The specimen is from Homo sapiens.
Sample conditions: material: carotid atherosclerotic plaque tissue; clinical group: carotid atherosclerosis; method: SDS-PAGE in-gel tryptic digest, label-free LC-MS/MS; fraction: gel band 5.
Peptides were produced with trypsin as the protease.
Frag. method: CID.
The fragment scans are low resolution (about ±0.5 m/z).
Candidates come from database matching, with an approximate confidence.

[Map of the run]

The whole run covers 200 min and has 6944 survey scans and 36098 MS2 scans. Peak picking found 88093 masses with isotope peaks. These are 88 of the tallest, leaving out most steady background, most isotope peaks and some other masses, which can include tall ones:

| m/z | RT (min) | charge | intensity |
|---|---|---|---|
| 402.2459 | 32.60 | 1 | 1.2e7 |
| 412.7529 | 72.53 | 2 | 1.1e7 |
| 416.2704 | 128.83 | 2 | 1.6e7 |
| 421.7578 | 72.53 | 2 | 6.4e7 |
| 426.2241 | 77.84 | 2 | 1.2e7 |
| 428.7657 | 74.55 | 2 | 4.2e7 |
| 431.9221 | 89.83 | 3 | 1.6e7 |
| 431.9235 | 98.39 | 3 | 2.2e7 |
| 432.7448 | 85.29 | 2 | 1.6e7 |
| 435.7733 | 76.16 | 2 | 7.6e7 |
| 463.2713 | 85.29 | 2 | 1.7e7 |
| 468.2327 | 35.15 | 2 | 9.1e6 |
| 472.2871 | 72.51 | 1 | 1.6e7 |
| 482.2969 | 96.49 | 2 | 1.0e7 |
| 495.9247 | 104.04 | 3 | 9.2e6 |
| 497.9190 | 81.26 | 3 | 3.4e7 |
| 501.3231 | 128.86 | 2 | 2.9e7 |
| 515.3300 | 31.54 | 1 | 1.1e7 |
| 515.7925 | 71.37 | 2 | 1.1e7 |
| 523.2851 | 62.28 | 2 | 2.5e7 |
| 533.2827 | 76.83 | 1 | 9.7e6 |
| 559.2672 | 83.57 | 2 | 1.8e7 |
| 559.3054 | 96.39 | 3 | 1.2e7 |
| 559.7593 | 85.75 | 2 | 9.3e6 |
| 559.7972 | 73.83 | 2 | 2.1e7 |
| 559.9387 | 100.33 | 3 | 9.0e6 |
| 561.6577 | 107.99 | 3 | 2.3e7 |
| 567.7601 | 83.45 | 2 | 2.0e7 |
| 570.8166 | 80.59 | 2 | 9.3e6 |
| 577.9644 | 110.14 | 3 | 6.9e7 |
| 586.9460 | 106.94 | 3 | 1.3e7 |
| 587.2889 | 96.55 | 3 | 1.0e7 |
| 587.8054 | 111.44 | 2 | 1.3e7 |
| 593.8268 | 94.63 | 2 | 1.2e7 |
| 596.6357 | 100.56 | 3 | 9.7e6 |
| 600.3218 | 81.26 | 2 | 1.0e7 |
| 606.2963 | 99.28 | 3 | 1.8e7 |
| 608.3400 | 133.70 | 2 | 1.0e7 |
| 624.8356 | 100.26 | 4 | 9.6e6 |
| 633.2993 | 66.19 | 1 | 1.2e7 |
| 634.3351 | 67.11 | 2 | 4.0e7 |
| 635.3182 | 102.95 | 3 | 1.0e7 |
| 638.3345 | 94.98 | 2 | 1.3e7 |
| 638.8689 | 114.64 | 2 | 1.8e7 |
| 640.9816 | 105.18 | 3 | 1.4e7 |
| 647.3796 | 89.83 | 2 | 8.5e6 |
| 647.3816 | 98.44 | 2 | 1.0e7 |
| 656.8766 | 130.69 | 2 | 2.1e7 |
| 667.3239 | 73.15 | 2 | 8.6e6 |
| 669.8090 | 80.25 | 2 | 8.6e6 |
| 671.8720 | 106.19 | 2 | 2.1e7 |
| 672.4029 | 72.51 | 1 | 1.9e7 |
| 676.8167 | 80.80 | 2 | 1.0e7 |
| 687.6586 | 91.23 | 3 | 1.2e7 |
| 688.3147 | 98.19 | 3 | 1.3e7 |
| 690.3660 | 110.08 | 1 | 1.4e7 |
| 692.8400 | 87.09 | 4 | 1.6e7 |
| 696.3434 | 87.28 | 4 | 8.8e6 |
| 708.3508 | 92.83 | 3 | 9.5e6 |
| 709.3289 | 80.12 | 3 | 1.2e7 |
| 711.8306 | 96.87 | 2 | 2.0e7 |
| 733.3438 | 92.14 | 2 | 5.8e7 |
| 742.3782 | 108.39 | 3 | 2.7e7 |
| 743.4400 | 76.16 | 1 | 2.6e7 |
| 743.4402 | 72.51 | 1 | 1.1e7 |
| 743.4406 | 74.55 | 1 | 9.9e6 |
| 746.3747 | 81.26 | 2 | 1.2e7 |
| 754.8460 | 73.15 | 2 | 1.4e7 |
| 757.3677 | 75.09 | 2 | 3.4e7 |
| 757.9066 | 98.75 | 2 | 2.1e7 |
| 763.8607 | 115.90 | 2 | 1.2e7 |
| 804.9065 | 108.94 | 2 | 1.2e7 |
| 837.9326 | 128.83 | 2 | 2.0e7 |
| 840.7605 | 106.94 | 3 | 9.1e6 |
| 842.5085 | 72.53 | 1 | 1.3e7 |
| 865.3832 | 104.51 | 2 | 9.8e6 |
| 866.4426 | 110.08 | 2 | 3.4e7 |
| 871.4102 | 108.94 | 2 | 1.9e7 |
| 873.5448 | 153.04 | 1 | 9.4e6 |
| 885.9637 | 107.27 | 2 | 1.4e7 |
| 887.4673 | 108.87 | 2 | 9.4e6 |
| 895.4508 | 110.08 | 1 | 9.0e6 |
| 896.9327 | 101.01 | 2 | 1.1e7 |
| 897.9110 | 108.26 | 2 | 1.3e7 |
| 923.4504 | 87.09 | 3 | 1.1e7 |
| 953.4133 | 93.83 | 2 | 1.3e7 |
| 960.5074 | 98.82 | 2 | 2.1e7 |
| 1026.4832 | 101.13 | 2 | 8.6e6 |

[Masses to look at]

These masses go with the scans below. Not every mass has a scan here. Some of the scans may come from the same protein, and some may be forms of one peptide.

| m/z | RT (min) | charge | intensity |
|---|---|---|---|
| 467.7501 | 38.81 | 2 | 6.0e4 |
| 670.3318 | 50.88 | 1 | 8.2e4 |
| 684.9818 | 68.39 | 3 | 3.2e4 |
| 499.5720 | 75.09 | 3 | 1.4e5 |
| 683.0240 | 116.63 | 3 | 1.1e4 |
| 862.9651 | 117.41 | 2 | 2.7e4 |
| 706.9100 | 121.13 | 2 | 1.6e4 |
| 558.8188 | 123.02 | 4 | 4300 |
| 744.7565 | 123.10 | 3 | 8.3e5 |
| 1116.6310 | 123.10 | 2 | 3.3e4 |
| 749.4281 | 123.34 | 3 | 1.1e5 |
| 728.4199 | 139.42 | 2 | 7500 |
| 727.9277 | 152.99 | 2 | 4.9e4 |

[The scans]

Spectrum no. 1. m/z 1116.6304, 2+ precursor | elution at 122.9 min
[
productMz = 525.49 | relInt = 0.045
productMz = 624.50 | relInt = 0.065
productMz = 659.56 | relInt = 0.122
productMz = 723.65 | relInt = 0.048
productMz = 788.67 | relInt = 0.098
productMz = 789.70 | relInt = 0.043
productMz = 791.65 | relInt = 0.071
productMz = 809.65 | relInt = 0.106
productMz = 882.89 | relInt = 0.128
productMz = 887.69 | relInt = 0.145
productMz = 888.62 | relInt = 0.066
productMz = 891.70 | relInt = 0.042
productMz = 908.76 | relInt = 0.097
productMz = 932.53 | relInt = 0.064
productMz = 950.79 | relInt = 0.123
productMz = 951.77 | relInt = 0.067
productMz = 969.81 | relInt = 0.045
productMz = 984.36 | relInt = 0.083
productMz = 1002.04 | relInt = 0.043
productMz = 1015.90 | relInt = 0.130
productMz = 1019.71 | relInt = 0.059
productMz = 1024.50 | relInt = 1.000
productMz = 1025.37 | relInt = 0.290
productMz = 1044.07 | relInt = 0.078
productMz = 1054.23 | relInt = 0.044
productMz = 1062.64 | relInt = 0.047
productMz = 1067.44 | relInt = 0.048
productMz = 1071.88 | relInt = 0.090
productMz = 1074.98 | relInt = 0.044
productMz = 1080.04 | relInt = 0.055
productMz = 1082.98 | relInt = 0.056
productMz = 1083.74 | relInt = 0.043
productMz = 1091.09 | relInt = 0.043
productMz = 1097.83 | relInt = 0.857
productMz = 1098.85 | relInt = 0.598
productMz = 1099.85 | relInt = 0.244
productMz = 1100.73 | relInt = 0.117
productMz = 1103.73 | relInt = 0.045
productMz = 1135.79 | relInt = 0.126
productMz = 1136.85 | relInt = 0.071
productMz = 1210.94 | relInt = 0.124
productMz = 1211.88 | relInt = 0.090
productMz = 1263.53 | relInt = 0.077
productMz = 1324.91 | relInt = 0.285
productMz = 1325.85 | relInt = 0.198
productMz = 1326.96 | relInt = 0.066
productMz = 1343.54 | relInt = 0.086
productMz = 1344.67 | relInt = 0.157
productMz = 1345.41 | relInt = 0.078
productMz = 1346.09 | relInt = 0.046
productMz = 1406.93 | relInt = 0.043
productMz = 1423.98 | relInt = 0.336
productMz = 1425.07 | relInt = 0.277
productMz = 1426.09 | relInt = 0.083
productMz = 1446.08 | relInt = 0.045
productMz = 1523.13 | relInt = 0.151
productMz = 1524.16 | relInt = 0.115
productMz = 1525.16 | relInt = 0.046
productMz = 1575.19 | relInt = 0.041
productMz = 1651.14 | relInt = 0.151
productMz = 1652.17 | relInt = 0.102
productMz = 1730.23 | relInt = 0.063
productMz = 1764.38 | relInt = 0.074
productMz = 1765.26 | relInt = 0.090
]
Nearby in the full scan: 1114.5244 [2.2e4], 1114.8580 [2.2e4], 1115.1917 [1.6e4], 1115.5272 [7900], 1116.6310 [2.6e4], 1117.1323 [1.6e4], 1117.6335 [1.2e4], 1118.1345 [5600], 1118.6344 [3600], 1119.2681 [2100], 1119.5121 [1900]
Identified fragments: 659.56: y5, 788.67: y6, 887.69: y7, 1097.83: y9, 1210.94: y10, 1324.91: y11, 1423.98: y12, 1523.13: y13, 1651.14: y14, 882.89: y15^2+, 1024.50: y18^2+, 809.65: b8, 908.76: b9, 1135.79: b11, 1346.09: b13, 1730.23: b16, 1406.93: y12-NH3, 791.65: b8-H2O, 891.70: b9-NH3, 789.70: y6 isotope, 888.62: y7 isotope, 1098.85: y9 isotope, 1136.85: b11 isotope, 1211.88: y10 isotope, 1325.85: y11 isotope, 1425.07: y12 isotope, 1524.16: y13 isotope, 1652.17: y14 isotope
Candidate: GQPSVLQVVNLPIVERPVC[Carbamidomethyl]K
Confidence: 99%

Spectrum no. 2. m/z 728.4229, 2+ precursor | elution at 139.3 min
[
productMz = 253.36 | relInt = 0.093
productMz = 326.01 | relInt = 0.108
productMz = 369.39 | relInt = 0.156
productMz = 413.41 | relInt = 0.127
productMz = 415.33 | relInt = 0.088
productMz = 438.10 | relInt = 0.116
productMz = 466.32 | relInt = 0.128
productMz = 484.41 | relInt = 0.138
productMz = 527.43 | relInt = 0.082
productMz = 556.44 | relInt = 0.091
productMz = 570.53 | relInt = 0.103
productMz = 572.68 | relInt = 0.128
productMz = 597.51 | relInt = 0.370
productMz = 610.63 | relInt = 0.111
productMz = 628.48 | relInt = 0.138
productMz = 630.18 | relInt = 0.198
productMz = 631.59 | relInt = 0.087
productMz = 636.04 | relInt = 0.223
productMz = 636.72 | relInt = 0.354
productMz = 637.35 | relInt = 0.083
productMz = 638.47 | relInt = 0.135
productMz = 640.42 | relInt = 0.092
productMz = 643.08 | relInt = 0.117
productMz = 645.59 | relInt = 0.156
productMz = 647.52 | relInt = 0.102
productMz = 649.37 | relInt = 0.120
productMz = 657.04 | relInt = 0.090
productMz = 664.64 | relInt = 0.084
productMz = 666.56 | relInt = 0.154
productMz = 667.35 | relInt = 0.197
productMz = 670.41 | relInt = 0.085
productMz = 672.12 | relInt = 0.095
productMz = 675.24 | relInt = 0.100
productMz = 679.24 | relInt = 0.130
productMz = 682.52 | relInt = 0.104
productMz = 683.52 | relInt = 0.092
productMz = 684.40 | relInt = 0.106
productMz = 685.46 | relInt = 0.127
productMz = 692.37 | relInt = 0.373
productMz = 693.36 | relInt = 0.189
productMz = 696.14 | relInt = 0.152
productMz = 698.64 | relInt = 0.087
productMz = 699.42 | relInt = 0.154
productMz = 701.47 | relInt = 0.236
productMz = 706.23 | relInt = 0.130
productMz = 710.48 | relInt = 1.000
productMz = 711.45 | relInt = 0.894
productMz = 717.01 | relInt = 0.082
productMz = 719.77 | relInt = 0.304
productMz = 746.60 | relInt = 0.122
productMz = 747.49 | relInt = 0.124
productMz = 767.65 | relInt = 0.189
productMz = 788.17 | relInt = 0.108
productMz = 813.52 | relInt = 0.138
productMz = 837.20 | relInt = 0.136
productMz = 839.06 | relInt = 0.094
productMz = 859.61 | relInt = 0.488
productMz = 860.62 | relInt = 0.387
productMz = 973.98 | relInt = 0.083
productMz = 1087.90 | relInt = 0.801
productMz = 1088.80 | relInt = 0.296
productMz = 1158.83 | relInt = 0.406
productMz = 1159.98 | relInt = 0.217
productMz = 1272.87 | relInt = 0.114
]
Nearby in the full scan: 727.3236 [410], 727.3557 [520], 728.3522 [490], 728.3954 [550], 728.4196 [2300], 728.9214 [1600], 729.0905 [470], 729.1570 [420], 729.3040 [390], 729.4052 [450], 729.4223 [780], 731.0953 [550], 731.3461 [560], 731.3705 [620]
Identified fragments: 631.59: y5, 746.60: y6, 859.61: y7, 1087.90: y9, 1158.83: y10, 636.72: y11^2+, 672.12: y12^2+, 369.39: b4, 484.41: b5, 597.51: b6, 710.48: b7, 466.32: b5-H2O, 719.77: prec-H2O^2+, 1088.80: y9 isotope, 1159.98: y10 isotope
Candidate: IAIAN[Deamidated]IIDEIIEK
Confidence: 95%

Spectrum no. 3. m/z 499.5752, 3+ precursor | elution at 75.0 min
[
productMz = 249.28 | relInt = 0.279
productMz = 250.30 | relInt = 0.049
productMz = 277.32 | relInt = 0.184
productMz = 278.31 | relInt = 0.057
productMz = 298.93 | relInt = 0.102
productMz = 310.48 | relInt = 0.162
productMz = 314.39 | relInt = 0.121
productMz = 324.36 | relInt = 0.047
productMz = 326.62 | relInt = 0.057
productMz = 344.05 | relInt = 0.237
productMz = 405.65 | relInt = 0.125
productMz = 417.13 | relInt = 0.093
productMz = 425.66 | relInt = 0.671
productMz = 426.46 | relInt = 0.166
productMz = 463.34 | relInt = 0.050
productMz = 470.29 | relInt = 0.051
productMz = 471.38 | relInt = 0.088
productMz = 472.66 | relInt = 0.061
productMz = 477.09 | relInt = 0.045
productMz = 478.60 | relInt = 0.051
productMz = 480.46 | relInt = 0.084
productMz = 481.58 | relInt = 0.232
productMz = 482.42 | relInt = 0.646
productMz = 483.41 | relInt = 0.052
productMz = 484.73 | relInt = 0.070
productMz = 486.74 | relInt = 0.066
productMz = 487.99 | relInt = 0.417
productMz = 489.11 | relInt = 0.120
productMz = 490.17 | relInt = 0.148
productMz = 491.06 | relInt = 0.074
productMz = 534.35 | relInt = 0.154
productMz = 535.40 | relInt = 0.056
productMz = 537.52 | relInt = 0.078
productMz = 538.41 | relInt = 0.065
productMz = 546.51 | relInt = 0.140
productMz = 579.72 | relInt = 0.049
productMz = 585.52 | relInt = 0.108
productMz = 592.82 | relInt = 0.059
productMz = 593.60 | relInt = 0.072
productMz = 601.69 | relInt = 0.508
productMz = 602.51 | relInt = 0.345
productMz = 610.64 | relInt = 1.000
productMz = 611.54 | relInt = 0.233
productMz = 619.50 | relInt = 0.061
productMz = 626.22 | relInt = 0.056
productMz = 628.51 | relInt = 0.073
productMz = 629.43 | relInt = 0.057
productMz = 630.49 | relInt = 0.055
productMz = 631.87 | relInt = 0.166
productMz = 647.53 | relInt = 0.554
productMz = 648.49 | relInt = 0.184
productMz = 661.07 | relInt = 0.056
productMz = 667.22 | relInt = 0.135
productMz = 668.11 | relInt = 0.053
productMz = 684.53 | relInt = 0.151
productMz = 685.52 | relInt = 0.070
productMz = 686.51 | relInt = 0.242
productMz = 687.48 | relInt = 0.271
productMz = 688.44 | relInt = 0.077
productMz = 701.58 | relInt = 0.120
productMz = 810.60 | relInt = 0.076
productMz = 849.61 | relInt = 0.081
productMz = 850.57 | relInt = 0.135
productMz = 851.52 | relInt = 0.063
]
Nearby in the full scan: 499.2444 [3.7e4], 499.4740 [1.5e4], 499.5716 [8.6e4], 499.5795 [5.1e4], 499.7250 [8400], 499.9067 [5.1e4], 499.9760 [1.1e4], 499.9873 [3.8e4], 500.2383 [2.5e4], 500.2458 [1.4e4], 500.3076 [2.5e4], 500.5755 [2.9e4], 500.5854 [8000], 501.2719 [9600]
Identified fragments: 850.57: y7, 482.42: y8^2+, 534.35: b4, 647.53: b5, 849.61: b7, 480.46: b8-H2O^2+, 425.66: b7^2+ or y7^2+, 535.40: b4 isotope, 851.52: y7 isotope
Candidate: QEM[Oxidation]ELAMKMLEK
Confidence: 95%

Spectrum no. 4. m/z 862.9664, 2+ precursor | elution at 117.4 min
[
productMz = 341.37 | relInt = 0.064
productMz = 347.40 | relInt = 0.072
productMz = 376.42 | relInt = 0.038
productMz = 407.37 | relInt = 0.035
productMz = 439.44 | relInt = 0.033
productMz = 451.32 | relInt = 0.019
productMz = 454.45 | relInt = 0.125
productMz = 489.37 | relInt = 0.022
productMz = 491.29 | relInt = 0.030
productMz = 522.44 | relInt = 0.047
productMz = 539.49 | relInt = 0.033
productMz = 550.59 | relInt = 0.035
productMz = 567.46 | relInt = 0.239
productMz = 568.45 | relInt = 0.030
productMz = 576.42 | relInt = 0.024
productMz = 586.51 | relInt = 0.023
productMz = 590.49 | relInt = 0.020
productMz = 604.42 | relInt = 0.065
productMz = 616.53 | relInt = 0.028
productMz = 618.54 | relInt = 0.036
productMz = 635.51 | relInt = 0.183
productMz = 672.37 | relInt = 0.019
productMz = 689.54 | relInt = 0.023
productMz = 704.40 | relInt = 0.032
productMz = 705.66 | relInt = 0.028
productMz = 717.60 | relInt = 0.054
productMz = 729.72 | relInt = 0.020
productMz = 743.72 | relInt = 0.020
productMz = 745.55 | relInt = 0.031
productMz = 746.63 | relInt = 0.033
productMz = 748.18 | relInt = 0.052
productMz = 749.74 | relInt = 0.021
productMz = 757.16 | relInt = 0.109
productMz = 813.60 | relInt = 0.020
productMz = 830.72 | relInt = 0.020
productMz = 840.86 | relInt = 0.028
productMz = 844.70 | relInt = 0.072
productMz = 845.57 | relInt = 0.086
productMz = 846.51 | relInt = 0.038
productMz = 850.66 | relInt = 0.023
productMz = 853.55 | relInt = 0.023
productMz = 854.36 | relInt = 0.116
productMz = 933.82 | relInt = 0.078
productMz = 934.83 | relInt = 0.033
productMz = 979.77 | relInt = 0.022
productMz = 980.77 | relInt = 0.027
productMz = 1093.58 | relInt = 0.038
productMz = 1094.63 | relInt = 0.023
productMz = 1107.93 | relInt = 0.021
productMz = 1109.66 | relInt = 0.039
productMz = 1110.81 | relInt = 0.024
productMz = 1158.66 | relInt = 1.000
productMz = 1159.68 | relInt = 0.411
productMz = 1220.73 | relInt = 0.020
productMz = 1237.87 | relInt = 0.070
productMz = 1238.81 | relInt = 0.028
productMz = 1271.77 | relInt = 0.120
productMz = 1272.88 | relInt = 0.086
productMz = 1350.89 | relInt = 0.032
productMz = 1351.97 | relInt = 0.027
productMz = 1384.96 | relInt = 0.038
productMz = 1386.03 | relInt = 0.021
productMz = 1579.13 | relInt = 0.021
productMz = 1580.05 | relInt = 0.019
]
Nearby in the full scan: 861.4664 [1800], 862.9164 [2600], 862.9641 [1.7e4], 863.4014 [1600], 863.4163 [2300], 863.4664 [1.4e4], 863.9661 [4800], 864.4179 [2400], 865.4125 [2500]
Identified fragments: 618.54: y5, 746.63: y6, 1158.66: y9, 1271.77: y10, 1384.96: y11, 757.16: y12^2+, 341.37: b3, 454.45: b4, 567.46: b5, 850.66: b7, 979.77: b8, 550.59: b5-NH3, 539.49: a5, 854.36: prec-H2O^2+, 568.45: b5 isotope, 1159.68: y9 isotope, 1272.88: y10 isotope, 1386.03: y11 isotope
Candidate: IVQILPWEQN[Deamidated]EQVK
Confidence: 60%
Not ruled out: IVQILPWEQNEQ[Deamidated]VK (confidence 30%)

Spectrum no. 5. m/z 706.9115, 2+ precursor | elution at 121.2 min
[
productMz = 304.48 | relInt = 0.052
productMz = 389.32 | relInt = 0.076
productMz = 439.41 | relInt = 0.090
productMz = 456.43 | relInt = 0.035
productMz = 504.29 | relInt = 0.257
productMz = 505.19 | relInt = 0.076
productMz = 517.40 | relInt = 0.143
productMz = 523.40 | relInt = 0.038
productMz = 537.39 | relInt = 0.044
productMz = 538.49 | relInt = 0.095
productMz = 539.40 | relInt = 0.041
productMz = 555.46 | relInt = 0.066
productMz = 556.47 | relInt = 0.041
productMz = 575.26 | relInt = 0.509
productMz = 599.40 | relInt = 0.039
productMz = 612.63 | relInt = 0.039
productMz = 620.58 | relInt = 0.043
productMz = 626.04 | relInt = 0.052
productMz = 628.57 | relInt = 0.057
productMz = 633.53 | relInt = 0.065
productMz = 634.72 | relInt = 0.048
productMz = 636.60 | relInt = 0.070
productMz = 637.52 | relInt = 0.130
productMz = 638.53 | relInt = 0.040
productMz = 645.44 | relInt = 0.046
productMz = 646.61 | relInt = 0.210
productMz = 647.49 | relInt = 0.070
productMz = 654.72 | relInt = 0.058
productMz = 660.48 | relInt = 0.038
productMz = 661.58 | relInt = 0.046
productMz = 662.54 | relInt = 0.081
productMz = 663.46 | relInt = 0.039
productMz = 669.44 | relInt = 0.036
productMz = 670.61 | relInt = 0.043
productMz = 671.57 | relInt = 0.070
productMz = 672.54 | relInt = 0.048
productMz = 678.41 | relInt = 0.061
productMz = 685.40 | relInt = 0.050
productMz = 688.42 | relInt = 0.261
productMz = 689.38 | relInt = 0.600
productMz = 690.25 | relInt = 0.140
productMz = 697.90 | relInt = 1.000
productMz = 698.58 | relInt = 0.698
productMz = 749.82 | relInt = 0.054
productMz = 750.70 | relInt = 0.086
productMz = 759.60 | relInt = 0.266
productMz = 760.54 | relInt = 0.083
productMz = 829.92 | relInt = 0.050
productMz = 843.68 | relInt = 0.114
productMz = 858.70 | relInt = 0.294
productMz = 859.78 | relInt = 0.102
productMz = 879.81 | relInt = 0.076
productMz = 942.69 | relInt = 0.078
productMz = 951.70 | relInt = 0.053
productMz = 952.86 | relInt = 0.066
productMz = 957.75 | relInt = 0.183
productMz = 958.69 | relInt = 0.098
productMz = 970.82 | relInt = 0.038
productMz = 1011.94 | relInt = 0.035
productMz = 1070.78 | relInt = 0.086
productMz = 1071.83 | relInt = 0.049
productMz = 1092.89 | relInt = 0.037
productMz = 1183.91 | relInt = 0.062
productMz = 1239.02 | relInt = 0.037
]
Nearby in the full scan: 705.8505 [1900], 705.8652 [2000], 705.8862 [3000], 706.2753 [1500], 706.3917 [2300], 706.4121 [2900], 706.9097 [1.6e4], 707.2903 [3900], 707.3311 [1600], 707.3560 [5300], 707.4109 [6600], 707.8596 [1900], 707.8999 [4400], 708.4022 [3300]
Identified fragments: 304.48: y2, 517.40: y4, 646.61: y5, 759.60: y6, 858.70: y7, 957.75: y8, 1070.78: y9, 1183.91: y10, 456.43: b4, 555.46: b5, 654.72: b6, 1239.02: b11, 628.57: y5-H2O, 439.41: b4-NH3, 538.49: b5-NH3, 636.60: b6-H2O, 637.52: b6-NH3, 749.82: b7-H2O, 750.70: b7-NH3, 1092.89: b10-NH3, 697.90: prec-H2O^2+, 539.40: b5-NH3 isotope, 638.53: b6-NH3 isotope, 647.49: y5 isotope, 760.54: y6 isotope, 859.78: y7 isotope, 958.69: y8 isotope, 1071.83: y9 isotope
Candidate: QTIIVVLENVQ[Deamidated]R
Confidence: 50%
Not ruled out: QTIIVVLEN[Deamidated]VQR (confidence 50%)

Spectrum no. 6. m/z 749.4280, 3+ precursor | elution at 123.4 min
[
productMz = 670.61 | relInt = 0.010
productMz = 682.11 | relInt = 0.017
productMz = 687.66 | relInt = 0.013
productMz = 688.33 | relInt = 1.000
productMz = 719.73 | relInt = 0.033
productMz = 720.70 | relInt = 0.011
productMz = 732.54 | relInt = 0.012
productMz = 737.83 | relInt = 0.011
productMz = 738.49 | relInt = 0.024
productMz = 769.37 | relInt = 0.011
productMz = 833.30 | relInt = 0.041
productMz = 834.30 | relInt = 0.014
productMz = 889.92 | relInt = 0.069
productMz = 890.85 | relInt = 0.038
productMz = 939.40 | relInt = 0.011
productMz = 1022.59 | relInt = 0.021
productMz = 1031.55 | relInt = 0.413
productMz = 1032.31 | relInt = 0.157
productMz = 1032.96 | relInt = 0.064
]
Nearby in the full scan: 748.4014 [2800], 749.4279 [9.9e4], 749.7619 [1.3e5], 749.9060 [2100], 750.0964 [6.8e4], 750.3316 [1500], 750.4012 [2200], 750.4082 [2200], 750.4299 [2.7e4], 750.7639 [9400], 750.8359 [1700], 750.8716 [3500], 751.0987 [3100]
Identified fragments: 719.73: y12^2+, 833.30: y14^2+, 889.92: y15^2+, 1031.55: y18^2+, 1022.59: b10
Candidate: GQPSVLQVVNLPIVE[Methyl]RPVC[Carbamidomethyl]K
Confidence: 20%
Not ruled out: GQPSVLQVVNLPIVER[Methyl]PVC[Carbamidomethyl]K (confidence 15%)

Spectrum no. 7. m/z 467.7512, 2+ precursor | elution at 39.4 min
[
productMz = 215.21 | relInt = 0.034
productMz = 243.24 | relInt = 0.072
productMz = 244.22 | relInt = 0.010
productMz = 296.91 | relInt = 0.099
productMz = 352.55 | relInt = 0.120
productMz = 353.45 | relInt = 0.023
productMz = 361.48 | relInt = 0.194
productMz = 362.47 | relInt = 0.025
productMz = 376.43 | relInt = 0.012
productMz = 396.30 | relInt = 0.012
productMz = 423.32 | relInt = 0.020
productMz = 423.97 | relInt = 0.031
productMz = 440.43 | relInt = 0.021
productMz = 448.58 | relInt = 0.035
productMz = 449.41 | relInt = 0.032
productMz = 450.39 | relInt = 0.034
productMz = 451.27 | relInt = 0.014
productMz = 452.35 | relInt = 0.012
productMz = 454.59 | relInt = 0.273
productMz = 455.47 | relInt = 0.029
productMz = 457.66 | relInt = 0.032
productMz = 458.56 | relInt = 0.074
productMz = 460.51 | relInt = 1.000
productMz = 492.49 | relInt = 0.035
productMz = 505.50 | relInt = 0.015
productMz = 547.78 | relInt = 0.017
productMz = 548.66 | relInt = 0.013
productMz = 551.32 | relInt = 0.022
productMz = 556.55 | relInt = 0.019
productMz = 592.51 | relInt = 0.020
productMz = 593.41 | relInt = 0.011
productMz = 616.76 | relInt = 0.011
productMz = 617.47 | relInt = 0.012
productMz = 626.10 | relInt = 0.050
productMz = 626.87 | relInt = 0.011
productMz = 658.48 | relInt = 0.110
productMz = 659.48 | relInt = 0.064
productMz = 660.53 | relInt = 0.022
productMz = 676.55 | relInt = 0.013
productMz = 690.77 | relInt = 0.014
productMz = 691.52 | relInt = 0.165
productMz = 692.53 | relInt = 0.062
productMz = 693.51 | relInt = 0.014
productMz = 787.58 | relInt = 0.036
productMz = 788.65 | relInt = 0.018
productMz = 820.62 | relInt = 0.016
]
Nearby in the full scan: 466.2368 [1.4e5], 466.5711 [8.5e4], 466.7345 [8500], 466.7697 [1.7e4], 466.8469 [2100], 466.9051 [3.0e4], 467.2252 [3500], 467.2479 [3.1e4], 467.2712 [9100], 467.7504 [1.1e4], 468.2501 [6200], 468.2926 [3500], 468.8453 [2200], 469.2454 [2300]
Identified fragments: none made
Candidate: none found

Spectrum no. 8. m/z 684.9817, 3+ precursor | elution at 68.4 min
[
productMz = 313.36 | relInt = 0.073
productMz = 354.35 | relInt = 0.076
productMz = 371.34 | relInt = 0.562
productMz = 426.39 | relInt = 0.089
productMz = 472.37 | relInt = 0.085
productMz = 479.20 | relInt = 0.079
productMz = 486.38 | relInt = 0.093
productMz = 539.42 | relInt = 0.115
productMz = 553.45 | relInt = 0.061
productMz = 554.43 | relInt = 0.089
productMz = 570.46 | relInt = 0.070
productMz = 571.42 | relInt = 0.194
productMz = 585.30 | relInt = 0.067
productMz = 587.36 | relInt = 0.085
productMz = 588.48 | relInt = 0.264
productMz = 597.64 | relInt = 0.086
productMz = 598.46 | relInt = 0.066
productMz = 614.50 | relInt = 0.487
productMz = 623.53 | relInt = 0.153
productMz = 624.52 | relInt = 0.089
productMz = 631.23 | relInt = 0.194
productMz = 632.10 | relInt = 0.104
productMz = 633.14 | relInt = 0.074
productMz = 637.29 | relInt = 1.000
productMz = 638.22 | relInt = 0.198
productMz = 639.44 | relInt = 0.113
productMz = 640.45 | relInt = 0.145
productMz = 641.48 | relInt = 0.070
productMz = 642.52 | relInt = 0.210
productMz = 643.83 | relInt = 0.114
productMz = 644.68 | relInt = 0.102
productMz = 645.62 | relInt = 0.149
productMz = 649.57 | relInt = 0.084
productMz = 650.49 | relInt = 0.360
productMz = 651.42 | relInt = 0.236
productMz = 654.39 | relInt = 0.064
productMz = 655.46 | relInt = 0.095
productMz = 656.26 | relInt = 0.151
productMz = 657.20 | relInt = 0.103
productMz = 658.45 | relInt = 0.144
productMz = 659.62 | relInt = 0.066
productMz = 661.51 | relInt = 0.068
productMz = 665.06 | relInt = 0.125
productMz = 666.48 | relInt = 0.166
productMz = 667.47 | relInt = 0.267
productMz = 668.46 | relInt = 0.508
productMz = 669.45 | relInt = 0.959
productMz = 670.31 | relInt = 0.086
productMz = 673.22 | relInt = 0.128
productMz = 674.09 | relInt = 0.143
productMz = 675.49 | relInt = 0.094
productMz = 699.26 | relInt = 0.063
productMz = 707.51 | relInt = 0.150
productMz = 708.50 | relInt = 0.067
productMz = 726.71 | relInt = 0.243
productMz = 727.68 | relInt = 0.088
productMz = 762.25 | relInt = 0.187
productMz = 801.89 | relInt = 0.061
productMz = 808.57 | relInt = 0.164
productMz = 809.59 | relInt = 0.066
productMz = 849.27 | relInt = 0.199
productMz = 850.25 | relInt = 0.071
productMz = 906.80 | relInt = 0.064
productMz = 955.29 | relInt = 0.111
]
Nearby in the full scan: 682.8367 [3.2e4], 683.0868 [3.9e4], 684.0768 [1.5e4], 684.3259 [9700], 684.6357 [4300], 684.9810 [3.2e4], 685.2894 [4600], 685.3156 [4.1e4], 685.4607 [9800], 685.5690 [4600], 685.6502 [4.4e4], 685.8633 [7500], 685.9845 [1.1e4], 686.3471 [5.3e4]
Identified fragments: none made
Candidate: unknown

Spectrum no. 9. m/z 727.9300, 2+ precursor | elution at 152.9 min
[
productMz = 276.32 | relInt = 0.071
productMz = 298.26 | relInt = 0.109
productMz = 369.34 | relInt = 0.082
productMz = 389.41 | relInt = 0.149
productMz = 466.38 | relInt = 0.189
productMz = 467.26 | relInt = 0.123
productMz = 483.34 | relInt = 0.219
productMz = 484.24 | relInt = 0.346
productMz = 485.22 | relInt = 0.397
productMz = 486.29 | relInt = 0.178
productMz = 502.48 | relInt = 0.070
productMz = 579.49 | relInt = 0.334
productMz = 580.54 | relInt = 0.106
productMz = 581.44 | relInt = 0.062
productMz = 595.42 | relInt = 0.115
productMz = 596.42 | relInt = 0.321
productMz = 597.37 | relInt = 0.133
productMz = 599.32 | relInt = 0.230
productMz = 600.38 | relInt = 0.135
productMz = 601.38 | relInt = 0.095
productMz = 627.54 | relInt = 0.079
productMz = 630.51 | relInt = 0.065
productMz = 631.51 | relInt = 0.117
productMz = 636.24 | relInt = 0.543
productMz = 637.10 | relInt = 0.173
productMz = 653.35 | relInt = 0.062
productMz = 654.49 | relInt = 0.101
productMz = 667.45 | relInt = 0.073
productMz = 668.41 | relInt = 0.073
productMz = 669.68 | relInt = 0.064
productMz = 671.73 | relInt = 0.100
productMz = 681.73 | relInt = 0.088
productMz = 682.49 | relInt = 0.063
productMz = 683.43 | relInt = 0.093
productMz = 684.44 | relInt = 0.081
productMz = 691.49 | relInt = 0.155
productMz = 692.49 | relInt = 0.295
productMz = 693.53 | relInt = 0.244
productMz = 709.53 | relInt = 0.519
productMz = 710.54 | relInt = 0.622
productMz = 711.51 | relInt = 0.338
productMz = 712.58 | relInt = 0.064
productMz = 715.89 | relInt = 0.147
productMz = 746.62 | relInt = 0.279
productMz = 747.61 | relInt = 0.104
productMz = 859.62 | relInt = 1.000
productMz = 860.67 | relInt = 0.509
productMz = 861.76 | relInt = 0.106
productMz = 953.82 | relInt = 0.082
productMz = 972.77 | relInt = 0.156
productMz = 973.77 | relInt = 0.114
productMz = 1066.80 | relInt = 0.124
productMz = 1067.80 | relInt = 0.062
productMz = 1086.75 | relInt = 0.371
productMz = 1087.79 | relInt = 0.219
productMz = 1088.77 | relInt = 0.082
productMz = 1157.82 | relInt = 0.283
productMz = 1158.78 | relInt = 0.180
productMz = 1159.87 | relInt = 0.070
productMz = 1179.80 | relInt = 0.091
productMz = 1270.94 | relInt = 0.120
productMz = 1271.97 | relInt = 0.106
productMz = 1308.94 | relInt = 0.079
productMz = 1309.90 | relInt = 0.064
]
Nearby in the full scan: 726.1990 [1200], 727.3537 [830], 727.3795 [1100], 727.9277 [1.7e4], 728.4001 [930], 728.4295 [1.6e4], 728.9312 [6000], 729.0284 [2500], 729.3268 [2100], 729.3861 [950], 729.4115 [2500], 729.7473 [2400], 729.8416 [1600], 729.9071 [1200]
Relative to scan 2, this peptide measures about 0.99 Da lighter. Recurring here: scan 2's b4, y5, y6, y7, y11^2+ and y12^2+.
Identified fragments: 276.32: y2, 389.41: y3, 502.48: y4, 631.51: y5, 746.62: y6, 859.62: y7, 972.77: y8, 1086.75: y9, 1157.82: y10, 1270.94: y11, 636.24: y11^2+, 671.73: y12^2+, 298.26: b3, 369.34: b4, 483.34: b5, 596.42: b6, 709.53: b7, 953.82: b9, 1066.80: b10, 1179.80: b11, 1308.94: b12, 466.38: b5-NH3, 691.49: b7-H2O, 692.49: b7-NH3, 579.49: y10^2+ or b6-NH3, 597.37: b6 isotope, 747.61: y6 isotope, 860.67: y7 isotope, 973.77: y8 isotope, 1067.80: b10 isotope, 1087.79: y9 isotope, 1158.78: y10 isotope, 1271.97: y11 isotope, 1309.90: b12 isotope
Candidate: IAIANIIDEIIEK
Confidence: 99%

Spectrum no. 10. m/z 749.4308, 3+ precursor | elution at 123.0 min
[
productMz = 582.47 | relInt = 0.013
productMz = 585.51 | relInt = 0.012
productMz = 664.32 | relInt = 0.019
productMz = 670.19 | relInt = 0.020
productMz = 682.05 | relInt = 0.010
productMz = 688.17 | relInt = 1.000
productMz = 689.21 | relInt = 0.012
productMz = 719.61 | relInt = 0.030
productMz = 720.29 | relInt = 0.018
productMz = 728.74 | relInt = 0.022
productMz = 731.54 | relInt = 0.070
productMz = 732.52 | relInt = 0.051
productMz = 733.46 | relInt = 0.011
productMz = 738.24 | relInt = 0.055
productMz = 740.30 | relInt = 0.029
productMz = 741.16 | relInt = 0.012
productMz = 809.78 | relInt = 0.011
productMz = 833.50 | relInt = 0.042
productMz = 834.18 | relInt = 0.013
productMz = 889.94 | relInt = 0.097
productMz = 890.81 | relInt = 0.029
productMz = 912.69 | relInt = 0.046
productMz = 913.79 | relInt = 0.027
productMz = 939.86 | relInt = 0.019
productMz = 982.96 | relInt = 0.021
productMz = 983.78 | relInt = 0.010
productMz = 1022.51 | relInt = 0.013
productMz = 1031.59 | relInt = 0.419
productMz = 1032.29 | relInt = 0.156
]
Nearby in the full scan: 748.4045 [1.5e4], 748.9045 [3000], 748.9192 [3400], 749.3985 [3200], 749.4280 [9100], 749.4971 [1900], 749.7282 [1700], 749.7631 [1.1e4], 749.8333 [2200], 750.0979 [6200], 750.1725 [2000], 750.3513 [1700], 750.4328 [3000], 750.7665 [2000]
Identified fragments: 719.61: y12^2+, 889.94: y15^2+, 982.96: y17^2+, 1031.59: y18^2+, 688.17: y18^3+
Candidate: GQPSVLQVVNLPIVERPVC[Propionamide]K
Confidence: 30%

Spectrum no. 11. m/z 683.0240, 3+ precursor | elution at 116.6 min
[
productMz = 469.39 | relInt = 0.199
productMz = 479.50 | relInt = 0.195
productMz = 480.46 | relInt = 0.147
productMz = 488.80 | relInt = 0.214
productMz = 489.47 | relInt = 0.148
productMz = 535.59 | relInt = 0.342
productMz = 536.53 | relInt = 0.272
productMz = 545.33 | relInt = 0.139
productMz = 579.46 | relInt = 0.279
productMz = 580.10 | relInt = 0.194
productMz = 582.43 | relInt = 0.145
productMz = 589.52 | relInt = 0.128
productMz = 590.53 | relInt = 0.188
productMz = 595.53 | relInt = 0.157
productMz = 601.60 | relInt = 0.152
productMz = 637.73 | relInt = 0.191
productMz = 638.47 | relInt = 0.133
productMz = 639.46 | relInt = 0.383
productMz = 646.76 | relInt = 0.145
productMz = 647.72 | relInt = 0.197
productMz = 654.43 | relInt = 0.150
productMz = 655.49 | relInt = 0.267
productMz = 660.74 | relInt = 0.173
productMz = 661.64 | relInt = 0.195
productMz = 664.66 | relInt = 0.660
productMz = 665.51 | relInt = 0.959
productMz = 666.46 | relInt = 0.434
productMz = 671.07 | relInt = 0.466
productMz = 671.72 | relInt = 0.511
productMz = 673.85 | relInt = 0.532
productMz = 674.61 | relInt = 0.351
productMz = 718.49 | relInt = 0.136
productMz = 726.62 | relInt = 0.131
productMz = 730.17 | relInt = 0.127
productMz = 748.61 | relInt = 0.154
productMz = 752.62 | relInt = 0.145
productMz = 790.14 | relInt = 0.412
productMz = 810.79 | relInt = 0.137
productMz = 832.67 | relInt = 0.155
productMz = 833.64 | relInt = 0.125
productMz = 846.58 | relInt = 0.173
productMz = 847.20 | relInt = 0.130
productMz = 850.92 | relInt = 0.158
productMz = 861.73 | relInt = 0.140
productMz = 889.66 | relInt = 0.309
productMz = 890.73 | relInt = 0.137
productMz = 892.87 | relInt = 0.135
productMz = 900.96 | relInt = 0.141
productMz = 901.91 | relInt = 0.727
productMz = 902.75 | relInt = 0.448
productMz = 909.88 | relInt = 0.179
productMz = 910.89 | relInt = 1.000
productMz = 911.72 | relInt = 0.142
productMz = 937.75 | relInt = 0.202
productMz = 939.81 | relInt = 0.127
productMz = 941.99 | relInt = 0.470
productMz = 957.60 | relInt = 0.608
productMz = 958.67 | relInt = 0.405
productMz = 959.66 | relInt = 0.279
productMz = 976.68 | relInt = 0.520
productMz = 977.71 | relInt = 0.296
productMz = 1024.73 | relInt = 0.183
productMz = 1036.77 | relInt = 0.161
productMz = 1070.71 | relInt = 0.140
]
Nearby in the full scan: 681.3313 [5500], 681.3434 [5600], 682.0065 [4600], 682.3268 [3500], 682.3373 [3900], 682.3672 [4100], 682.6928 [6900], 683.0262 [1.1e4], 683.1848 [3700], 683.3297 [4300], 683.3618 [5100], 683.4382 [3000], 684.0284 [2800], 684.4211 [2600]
Identified fragments: 589.52: y5, 718.49: y6, 832.67: y7, 889.66: y8, 976.68: y9, 488.80: y9^2+, 810.79: y15^2+, 910.89: y17^2+, 957.60: b9, 479.50: b9^2+, 1070.71: b10, 579.46: b11^2+, 890.73: y8 isotope, 958.67: b9 isotope, 977.71: y9 isotope
Candidate: LISLTDENALSGNEELTVK selected as M+1
Confidence: 70%
Not ruled out: LISLTDEN[Deamidated]ALSGNEELTVK (confidence 15%)

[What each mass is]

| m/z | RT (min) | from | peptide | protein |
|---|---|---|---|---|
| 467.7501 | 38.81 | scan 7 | unassigned | - |
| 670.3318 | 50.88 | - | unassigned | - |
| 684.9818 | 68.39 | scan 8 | unassigned | - |
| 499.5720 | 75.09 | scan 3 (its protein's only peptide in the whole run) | QEM[Oxidation]ELAMKMLEK | RUFY3 (rests on one peptide) |
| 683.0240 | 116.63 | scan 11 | LISLTDENALSGNEELTVK selected as M+1 (uncertain) | HSP90B1 |
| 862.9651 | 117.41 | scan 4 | IVQILPWEQN[Deamidated]EQVK (site uncertain) | APOB |
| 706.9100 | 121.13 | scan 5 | QTIIVVLENVQ[Deamidated]R (site uncertain) | APOB |
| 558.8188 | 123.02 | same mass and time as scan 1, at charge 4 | GQPSVLQVVNLPIVERPVC[Carbamidomethyl]K | F2 |
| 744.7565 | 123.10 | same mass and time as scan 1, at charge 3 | GQPSVLQVVNLPIVERPVC[Carbamidomethyl]K | F2 |
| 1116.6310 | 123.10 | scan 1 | GQPSVLQVVNLPIVERPVC[Carbamidomethyl]K | F2 |
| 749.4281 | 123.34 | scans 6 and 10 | GQPSVLQVVNLPIVERPVC[Propionamide]K (only a guess) | F2, if the peptide is right |
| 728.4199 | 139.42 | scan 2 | IAIAN[Deamidated]IIDEIIEK | APOB |
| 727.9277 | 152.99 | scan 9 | IAIANIIDEIIEK | APOB |

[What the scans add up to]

- Scans 2, 4, 5 and 9: 3 peptides of Apolipoprotein B-100 (APOB, P04114). These scans cover residues 577-590, 2086-2097 and 2196-2208 of its 4563 residues.